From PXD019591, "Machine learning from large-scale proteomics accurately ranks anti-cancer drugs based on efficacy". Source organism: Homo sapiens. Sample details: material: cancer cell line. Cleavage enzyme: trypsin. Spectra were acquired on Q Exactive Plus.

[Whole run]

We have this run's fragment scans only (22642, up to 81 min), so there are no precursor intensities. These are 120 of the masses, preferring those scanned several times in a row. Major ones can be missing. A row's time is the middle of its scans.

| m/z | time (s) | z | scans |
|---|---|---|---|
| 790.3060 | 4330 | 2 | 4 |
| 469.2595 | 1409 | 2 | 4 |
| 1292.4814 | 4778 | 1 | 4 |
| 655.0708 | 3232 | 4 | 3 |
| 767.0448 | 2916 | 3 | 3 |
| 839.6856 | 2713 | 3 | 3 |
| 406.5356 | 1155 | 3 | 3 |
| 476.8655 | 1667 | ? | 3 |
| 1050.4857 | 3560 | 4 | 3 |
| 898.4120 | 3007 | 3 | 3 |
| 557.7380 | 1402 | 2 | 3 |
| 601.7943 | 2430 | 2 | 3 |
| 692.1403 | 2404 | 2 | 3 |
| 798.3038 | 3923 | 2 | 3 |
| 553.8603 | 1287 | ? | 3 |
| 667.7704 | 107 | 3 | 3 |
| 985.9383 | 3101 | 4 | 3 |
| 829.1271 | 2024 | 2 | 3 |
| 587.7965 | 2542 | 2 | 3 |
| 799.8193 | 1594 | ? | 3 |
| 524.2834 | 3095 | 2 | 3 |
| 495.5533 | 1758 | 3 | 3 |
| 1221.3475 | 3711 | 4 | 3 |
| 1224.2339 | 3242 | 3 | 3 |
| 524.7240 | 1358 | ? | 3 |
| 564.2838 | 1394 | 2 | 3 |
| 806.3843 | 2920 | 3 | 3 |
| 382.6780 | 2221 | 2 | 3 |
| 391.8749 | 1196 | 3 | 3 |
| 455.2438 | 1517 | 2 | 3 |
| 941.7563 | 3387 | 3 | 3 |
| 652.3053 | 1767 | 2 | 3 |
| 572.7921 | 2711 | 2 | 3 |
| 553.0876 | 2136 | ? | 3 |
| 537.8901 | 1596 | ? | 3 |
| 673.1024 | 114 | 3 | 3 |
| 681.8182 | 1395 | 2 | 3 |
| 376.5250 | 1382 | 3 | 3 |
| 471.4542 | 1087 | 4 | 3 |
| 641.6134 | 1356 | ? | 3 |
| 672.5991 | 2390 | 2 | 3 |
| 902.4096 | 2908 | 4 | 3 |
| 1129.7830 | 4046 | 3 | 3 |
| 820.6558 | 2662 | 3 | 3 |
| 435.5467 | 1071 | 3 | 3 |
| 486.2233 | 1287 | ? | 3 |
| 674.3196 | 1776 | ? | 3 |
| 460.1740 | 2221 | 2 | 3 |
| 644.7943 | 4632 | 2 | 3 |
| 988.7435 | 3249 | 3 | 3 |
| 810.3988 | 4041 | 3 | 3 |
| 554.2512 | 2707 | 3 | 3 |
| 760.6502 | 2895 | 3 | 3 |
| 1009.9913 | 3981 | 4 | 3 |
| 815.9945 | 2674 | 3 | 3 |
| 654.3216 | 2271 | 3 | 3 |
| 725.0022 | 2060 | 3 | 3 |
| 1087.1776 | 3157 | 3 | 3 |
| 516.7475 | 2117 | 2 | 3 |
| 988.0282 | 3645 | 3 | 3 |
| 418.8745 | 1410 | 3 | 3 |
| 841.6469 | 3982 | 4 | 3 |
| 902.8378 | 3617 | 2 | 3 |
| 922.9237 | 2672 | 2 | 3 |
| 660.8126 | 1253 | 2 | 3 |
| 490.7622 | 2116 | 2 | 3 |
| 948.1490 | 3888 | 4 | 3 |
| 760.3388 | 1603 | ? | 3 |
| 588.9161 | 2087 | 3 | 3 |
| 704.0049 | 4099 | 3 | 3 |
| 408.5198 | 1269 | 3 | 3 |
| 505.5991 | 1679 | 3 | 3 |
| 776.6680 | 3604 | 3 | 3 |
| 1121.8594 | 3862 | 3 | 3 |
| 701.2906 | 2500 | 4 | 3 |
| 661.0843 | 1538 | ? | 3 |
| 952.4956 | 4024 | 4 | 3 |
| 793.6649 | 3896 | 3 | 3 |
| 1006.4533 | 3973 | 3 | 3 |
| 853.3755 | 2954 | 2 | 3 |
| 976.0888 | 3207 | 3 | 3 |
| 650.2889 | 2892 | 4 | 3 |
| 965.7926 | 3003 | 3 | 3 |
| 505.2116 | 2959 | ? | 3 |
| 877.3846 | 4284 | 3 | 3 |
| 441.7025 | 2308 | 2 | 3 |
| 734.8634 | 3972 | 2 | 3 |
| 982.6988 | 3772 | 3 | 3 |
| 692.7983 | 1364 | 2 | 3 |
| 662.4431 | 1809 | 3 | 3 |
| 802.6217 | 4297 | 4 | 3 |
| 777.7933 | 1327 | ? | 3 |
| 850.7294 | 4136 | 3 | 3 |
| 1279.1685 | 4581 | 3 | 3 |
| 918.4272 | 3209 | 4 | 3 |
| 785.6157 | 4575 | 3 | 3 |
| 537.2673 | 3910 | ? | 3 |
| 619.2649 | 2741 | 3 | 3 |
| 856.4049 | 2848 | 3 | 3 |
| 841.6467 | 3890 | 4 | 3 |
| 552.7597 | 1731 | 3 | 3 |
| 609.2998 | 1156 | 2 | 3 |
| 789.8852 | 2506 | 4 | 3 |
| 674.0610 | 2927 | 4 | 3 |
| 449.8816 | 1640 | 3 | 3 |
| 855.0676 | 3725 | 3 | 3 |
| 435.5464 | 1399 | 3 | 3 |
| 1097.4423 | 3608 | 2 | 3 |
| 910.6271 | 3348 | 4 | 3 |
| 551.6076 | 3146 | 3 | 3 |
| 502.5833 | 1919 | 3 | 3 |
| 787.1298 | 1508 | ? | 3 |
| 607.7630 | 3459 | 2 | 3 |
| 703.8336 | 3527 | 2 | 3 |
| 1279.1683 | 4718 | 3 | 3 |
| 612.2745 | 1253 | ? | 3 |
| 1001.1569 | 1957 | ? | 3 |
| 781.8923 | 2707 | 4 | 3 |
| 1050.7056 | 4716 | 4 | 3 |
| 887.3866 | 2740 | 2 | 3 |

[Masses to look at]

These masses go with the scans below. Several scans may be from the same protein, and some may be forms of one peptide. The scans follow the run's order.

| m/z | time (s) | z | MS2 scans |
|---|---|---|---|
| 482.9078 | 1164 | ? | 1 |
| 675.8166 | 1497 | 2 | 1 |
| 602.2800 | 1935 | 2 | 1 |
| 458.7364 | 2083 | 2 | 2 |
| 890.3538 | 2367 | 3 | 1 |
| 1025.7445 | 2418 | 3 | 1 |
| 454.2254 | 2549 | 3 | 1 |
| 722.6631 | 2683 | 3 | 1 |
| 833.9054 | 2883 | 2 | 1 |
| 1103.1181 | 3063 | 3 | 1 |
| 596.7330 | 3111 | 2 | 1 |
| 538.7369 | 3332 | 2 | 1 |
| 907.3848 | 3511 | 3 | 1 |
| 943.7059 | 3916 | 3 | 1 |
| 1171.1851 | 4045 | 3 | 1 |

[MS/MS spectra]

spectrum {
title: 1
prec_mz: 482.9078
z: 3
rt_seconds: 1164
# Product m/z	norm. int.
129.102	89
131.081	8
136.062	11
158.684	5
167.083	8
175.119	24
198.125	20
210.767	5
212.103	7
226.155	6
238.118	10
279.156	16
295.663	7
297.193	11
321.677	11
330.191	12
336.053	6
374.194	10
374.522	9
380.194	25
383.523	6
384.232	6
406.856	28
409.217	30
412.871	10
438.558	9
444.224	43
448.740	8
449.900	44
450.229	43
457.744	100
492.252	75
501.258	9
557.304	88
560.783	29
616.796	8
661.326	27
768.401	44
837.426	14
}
Matched peaks: y1 +R 175.119; y5 557.304; y5^2 279.156; y7 +PN 768.401; y8-H3PO4 837.426; b2-H2O 198.125; int PAK 297.193
Shortlist: {"KSPAKS[+79.9663]PNPSTPR": 0.60, "KS[+79.9663]PAKSPNPSTPR": 0.30}

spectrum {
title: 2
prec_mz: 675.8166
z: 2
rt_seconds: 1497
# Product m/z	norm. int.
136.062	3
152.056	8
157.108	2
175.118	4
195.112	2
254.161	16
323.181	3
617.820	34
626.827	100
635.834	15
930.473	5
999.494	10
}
Matched peaks: y1 +R 175.118; y8 930.473; b2 +RP 254.161; y1-H2O 157.108; y9-H3PO4 999.494; b3-H3PO4 323.181; prec-H3PO4^2 626.827
Shortlist: {"RPS[+79.9663]SNLNNNVR": 0.85, "another sequence or form": 0.15}

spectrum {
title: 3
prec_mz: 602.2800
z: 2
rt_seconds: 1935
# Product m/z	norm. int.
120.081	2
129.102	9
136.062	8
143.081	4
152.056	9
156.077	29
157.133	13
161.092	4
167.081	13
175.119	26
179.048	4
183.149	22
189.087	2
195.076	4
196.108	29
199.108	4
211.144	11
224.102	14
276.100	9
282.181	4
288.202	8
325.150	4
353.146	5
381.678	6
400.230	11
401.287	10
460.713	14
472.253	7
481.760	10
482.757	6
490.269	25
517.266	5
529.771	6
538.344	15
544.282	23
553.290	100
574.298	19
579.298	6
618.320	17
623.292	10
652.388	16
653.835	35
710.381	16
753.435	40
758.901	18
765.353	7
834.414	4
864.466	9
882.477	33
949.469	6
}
Matched peaks: y1 +R 175.119; y2 +I 288.202; y3 +L 401.287; y4 +H 538.344; y5 +N 652.388; y6 +T 753.435; y7 +E 882.477; y8^2 +P 490.269; y7-H2O 864.466; y8-NH3^2 481.760; b3-H3PO4 224.102; b4-H3PO4 353.146; prec-H3PO4^2 553.290
Shortlist: {"GS[+79.9663]PETNHLIR": 0.99}

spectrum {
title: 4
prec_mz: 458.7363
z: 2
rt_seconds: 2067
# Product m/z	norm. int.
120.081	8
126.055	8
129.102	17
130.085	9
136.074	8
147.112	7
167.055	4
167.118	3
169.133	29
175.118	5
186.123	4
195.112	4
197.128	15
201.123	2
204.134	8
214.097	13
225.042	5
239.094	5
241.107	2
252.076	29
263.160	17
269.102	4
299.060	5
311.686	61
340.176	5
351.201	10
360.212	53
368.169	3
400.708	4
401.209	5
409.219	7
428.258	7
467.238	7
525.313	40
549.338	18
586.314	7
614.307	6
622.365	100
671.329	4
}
Matched peaks: nothing assigned
Shortlist: not identified

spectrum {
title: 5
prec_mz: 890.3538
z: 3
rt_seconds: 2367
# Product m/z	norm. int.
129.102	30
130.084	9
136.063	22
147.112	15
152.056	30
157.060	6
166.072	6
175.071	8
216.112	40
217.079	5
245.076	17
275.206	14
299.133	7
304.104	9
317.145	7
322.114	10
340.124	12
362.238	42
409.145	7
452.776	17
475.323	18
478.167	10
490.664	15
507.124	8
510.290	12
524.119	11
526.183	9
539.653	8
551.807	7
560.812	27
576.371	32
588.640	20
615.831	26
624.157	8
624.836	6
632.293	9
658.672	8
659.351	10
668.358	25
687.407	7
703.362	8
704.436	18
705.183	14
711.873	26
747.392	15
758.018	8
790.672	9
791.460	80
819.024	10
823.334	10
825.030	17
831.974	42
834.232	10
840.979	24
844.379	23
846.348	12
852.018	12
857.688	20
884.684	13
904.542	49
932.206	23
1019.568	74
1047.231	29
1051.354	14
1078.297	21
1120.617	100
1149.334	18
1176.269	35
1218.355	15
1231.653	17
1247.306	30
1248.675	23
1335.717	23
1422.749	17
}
Matched peaks: y1 +K 147.112; y2 +K 275.206; y3 +S 362.238; y4 +I 475.323; y5 +T 576.371; y6 +Q 704.436; y7 +S 791.460; y8 +L 904.542; y8^2 452.776; y9 +D 1019.568; y9^2 510.290; y10 +T 1120.617; y10^2 560.812; y11 +Q 1248.675; y11^2 624.836; y12 +S 1335.717; y12^2 668.358; y13 +S 1422.749; y13^2 711.873; y14^2 +A 747.392; b3 +DSH 340.124; b4 +S[+79.9663] 507.124; b7 +S[+79.9663]EE 932.206; b8 +D 1047.231; b8^2 524.119; b9 +E 1176.269; b9^2 588.640; b10 +A 1247.306; b10^2 624.157; y1-H2O 129.102; y1-NH3 130.084; y6-NH3 687.407; y10-H2O^2 551.807; y11-NH3 1231.653; y11-H2O^2 615.831; y12-H2O^2 659.351; y13-NH3^2 703.362; b3-H2O 322.114; b4-H3PO4 409.145; b6-H3PO4 705.183; b7-H3PO4 834.232; b9-H3PO4 1078.297; b9-H3PO4^2 539.653; b10-H3PO4 1149.334; b11-H2O^2 658.672; a2 175.071; prec-H3PO4^3 857.688; prec-NH3^3 884.684; int TD 217.079; int ED 245.076; int SQT-H2O 299.133; int SQT 317.145
Shortlist: {"DSHS[+79.9663]S[+79.9663]EEDEASSQTDLSQTISKK": 0.90, "DS[+79.9663]HSS[+79.9663]EEDEASSQTDLSQTISKK": 0.10}

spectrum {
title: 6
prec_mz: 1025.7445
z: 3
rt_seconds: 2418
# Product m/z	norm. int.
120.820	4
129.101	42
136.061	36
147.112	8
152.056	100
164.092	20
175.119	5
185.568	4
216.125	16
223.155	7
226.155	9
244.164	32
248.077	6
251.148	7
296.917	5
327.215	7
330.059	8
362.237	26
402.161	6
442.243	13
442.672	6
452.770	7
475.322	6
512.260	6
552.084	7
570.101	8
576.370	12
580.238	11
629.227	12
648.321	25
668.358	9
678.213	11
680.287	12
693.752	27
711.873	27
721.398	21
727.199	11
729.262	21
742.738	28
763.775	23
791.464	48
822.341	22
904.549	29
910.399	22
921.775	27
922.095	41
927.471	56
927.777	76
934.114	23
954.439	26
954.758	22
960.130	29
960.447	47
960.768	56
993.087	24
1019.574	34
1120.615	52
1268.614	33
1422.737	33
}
Compared with scan 5, the neutral mass is about 406.17 Da heavier. Recurring here: that scan's y7, y8, y8^2, y9, y10, y12^2, y13 and y13^2. Shifted by that mass, divided by the ion's charge: scan 5's b8^2 to 727.199 (b11^2 here).
Matched peaks: y1 +K 147.112; y3 +SK 362.237; y4 +I 475.322; y5 +T 576.370; y7 +SQ 791.464; y8 +L 904.549; y8^2 452.770; y9 +D 1019.574; y10 +T 1120.615; y12^2 +SQ 668.358; y13 +S 1422.737; y13^2 711.873; b3 +GLR 327.215; b4 +D 442.243; b11^2 727.199; y1-H2O 129.101; b6-H3PO4 648.321; b6-NH3 729.262; b11-H3PO4^2 678.213; b12-H3PO4^2 742.738; prec-H3PO4^3 993.087
Shortlist: {"GLRDS[+79.9663]HS[+79.9663]S[+79.9663]EEDEASSQTDLSQTISKK": 0.95}

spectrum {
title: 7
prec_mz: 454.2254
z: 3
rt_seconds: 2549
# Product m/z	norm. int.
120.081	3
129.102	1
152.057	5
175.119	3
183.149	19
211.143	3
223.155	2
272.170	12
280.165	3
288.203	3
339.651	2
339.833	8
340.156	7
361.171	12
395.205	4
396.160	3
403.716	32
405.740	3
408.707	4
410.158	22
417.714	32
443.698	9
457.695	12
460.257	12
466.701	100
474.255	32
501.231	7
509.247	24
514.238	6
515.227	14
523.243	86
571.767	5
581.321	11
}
Matched peaks: b6^2 410.158; b7^2 +L 466.701; b8^2 +I 523.243; b9^2 +P 571.767; b6-H3PO4^2 361.171; b7-H3PO4^2 417.714; b7-H2O^2 457.695; b8-H3PO4^2 474.255; b8-H2O^2 514.238; int IP-CO 183.149; int IP 211.143
Shortlist: {"KRS[+79.9663]DDHLIPIS": 0.90}

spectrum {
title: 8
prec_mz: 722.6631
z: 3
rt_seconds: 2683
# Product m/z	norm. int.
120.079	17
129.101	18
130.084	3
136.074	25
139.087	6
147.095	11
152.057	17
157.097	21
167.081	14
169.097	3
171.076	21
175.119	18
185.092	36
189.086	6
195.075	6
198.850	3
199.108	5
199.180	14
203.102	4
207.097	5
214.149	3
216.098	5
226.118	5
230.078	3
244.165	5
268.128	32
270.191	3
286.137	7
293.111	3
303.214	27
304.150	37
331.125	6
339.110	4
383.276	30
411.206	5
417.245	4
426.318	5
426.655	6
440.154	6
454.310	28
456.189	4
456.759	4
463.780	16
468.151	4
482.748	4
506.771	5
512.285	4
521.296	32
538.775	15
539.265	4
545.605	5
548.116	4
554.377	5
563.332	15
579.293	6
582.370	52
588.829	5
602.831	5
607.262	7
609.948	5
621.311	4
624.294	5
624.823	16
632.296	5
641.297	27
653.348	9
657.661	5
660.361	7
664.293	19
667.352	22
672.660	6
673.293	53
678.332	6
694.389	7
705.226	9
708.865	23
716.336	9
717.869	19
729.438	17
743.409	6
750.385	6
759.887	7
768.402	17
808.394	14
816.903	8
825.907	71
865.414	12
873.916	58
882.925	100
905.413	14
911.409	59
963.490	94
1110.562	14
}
Matched peaks: y2 +ST 207.097; y3 +P 304.150; b2 +RI 270.191; b3 +I 383.276; b4 +A 454.310; b5 +Q 582.370; b6 +F 729.438; b11^2 716.336; y2-H2O 189.086; y3-H2O 286.137; b8-H3PO4^2 463.780; b9-H3PO4^2 521.296; b10-H3PO4^2 602.831; b11-H3PO4^2 667.352; b12-H3PO4^2 717.869; b13-H3PO4^2 768.402; b14-H3PO4^2 825.907; b15-H3PO4^2 882.925; a4 426.318; a5 554.377; int TDN 331.125; immonium F 120.079; immonium Y 136.074
Shortlist: {"RIIAQFS[+79.9663]KDYETTDNPST": 0.99}

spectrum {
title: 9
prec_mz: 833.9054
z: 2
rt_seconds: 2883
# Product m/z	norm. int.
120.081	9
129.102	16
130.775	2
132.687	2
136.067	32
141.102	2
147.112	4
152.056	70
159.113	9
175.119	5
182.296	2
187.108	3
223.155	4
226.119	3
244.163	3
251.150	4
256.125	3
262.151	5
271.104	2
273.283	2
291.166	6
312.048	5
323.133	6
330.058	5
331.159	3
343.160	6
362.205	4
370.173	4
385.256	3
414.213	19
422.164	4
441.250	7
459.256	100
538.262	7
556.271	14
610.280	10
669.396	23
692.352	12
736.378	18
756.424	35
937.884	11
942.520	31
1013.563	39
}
Matched peaks: y1 +K 147.112; y3 +GS 291.166; y4 +A 362.205; y5 +P 459.256; y7 +PI 669.396; y8 +S 756.424; y10 +SV 942.520; y11 +A 1013.563; b2 +SV 187.108; y1-H2O 129.102; y5-H2O 441.250; b3-H3PO4 256.125; b4-H3PO4 343.160; b6-H3PO4 556.271; a2 159.113; int PAG 226.119
Shortlist: {"SVS[+79.9663]SNVASVSPIPAGSK": 0.60, "SVSS[+79.9663]NVASVSPIPAGSK": 0.30, "S[+79.9663]VSSNVASVSPIPAGSK": 0.10}

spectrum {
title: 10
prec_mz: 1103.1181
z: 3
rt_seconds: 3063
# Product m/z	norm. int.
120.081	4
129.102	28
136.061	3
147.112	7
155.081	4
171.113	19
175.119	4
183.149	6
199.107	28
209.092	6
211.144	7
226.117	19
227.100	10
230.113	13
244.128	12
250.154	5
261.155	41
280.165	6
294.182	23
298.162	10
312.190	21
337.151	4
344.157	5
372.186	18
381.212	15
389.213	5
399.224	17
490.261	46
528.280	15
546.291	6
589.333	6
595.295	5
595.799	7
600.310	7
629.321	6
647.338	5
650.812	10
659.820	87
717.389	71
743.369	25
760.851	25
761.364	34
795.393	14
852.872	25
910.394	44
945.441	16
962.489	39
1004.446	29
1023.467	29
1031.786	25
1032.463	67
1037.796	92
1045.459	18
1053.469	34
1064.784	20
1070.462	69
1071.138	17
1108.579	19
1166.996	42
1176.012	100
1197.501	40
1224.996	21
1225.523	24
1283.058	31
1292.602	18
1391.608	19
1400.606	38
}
Matched peaks: y1 +K 147.112; y2 +N 261.155; y3 +Q 389.213; y4 +T 490.261; y5 +V 589.333; y7 +GA 717.389; y11^2 595.295; y12^2 +E 659.820; y14^2 +SD 760.851; b2 +TP 199.107; b3 +L 312.190; b4 +S 399.224; b5 +F 546.291; b6 +T 647.338; b10 1108.579; y1-H2O 129.102; y2-NH3 244.128; y3-NH3 372.186; y12-H2O^2 650.812; y16-H3PO4^2 852.872; y17-H3PO4^2 910.394; y22-H3PO4^2 1224.996; b3-H2O 294.182; b4-H2O 381.212; b5-H2O 528.280; b7-H2O 743.369; a2 171.113; prec-H3PO4^3 1070.462; int PL-CO 183.149; int PL 211.144; int TQ 230.113; int TQN 344.157; immonium F 120.081; y11^2 M+1 595.799
Shortlist: {"TPLSFTNPLHS[+79.9663]DDS[+79.9663]DSDERNSDGAVTQNK": 0.95}

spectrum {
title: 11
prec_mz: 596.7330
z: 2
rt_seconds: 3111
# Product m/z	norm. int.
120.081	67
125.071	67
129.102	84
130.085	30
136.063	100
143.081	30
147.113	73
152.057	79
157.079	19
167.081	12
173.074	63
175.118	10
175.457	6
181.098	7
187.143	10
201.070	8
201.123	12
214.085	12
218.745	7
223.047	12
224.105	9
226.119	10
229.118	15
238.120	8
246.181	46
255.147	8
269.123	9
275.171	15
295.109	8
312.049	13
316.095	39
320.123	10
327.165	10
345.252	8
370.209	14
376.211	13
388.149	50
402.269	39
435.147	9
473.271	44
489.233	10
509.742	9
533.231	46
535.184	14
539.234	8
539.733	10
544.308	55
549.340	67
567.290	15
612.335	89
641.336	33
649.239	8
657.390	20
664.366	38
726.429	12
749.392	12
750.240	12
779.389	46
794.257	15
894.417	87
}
Matched peaks: y1 +K 147.113; y2 +V 246.181; y3 +V 345.252; y4 +G 402.269; y5 +F 549.340; y5^2 275.171; y6 +D 664.366; y7 +D 779.389; y8 +D 894.417; y1-H2O 129.102; y1-NH3 130.085; b2-H3PO4 201.070; b3-H3PO4 316.095; b7-H3PO4 750.240; int DFG 320.123; int DDFG 435.147; immonium F 120.081
Shortlist: {"S[+79.9663]MDDDFGVVK": 0.99}

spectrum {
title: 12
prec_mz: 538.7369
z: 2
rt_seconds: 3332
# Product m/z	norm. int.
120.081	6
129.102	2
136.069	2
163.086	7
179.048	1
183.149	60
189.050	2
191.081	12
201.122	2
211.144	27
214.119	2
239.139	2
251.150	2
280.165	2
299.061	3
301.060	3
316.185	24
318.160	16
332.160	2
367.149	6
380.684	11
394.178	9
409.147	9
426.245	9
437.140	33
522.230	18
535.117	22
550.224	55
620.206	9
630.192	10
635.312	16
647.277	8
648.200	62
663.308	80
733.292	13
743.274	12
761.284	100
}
Matched peaks: y3 +PIS 316.185; b4 535.117; b5 +L 648.200; b6 +I 761.284; y2-H2O 201.122; b4-H3PO4 437.140; b5-H3PO4 550.224; b5-H2O 630.192; b6-H3PO4 663.308; b6-H2O 743.274; b6-H3PO4^2 332.160; b7-H3PO4^2 380.684; a5 620.206; a6 733.292; int IP-CO 183.149; int IP 211.144; int HL 251.150
Shortlist: {"S[+79.9663]DDHLIPIS": 0.99}

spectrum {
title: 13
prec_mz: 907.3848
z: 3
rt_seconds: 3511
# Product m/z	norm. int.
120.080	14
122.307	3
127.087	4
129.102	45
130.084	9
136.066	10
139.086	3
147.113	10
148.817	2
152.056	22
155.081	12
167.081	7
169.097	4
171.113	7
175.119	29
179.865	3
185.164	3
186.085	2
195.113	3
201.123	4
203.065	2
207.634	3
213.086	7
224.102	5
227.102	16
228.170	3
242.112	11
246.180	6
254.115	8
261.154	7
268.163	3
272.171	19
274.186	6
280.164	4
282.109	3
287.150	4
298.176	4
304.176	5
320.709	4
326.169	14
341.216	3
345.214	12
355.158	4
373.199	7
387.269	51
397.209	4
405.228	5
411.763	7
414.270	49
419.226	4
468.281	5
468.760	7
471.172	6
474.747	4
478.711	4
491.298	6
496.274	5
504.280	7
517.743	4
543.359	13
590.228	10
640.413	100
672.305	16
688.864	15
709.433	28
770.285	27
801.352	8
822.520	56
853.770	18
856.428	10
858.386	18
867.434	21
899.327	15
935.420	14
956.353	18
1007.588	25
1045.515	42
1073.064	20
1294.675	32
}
Matched peaks: y1 +R 175.119; y2 +V 274.186; y3 +L 387.269; y5 +GV 543.359; y6 +P 640.413; y6^2 320.709; b2 +FR 304.176; b3 +S[+79.9663] 471.172; b6 +PSD 770.285; b7 +E 899.327; b8 +G 956.353; y7-H3PO4 709.433; y8-H3PO4 822.520; y8-H3PO4^2 411.763; y10-H3PO4 1007.588; y13-H3PO4 1294.675; b2-NH3 287.150; b3-H3PO4 373.199; b6-H3PO4 672.305; b7-H3PO4 801.352; b11-H2O^2 590.228; int GP-CO 127.087; int GP 155.081; int GQ 186.085; int SD 203.065; int PGS-H2O 224.102; int PGS 242.112; immonium F 120.080
Shortlist: {"FRS[+79.9663]PSDEGPGSMGDDGQLS[+79.9663]PGVLVR": 0.98}

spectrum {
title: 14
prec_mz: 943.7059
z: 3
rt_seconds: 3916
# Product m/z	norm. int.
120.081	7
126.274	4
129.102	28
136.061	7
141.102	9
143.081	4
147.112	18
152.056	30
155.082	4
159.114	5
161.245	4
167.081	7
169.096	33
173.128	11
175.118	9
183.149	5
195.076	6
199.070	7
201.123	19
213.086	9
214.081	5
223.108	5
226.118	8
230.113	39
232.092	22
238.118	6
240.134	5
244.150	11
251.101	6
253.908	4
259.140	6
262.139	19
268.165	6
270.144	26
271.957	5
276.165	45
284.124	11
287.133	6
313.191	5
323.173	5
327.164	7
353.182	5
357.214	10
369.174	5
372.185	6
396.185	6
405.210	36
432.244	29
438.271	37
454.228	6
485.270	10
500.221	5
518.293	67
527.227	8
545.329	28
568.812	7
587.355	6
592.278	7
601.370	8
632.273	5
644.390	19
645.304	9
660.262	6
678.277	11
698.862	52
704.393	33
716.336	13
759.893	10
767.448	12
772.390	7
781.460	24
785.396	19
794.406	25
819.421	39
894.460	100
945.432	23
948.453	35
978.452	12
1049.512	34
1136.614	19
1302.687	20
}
Matched peaks: y1 +R 175.118; y2 +T 276.165; y3 +E 405.210; y4 +L 518.293; y6 +SV 704.393; y7 +D 819.421; y8 +E 948.453; y9 +T 1049.512; b3 +SGS 232.092; b7 678.277; b10 +PAV 945.432; y2-NH3 259.140; b3-H2O 214.081; b7-H2O 660.262; int PAV 268.165; int DPA 284.124; int PAVAD 454.228
Shortlist: {"SGSMSLDPAVADGS[+79.9663]ES[+79.9663]ETEDSVLETR": 0.85, "another sequence or form": 0.15}

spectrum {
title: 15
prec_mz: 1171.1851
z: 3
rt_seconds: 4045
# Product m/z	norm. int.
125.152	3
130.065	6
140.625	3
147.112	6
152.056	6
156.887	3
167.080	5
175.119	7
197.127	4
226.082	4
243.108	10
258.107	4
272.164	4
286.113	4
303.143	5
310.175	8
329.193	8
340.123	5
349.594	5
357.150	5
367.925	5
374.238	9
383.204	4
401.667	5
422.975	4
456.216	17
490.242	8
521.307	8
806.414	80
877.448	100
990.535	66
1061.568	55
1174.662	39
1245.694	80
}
Matched peaks: y1 +K 147.112; y3 +NL 374.238; y4 +F 521.307; y7 +GNN 806.414; y8 +A 877.448; y9 +I 990.535; y10 +A 1061.568; y11 +L 1174.662; y12 +A 1245.694; b2-NH3 303.143; b4-H3PO4 490.242; int NQ 243.108; int EQ 258.107; int GNN 286.113; int NQN 357.150; int NQNV 456.216
Shortlist: {"YRTS[+79.9663]GS[+79.9663]DEEQEGAGAINQNVALAIAGNNFNLK": 0.45, "YRT[+79.9663]SGS[+79.9663]DEEQEGAGAINQNVALAIAGNNFNLK": 0.20, "YRT[+79.9663]S[+79.9663]GSDEEQEGAGAINQNVALAIAGNNFNLK": 0.10, "Y[+79.9663]RTSGS[+79.9663]DEEQEGAGAINQNVALAIAGNNFNLK": 0.05, "another sequence or form": 0.20}

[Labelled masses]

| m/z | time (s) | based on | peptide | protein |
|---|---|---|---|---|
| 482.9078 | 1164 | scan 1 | KSPAKS[+79.9663]PNPSTPR (site uncertain) | RSL1D1 |
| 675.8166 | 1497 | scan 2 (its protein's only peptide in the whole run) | RPS[+79.9663]SNLNNNVR | GPATCH2 (rests on one peptide) |
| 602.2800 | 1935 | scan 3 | GS[+79.9663]PETNHLIR | CDCA2 |
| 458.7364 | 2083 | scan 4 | unassigned | - |
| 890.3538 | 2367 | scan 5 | DSHS[+79.9663]S[+79.9663]EEDEASSQTDLSQTISKK (site uncertain) | TOR1AIP1 |
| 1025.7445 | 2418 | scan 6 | GLRDS[+79.9663]HS[+79.9663]S[+79.9663]EEDEASSQTDLSQTISKK | TOR1AIP1 |
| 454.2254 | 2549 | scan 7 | KRS[+79.9663]DDHLIPIS | MCOLN2 |
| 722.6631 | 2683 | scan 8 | RIIAQFS[+79.9663]KDYETTDNPST | NHSL2 |
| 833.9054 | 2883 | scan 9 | SVS[+79.9663]SNVASVSPIPAGSK (site uncertain) | DYNC1LI1 |
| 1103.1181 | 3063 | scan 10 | TPLSFTNPLHS[+79.9663]DDS[+79.9663]DSDERNSDGAVTQNK | PTPN12 |
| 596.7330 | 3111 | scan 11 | S[+79.9663]MDDDFGVVK | DVL3 |
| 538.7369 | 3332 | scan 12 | S[+79.9663]DDHLIPIS | MCOLN2 |
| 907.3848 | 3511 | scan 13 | FRS[+79.9663]PSDEGPGSMGDDGQLS[+79.9663]PGVLVR | MAP4K1 |
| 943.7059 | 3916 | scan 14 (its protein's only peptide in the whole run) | SGSMSLDPAVADGS[+79.9663]ES[+79.9663]ETEDSVLETR | EVI5 (rests on one peptide) |
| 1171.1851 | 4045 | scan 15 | YRTS[+79.9663]GS[+79.9663]DEEQEGAGAINQNVALAIAGNNFNLK (only a guess) | DOCK8, if the peptide is right |

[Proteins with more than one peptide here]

- Scans 5 and 6: 2 peptides of Torsin-1A-interacting protein 1 (TOR1AIP1, Q5JTV8). These scans cover residues 150-175 of its 583 residues.
- Scans 7 and 12: 2 peptides of Mucolipin-2 (MCOLN2, Q8IZK6). These scans cover residues 556-566 of its 566 residues.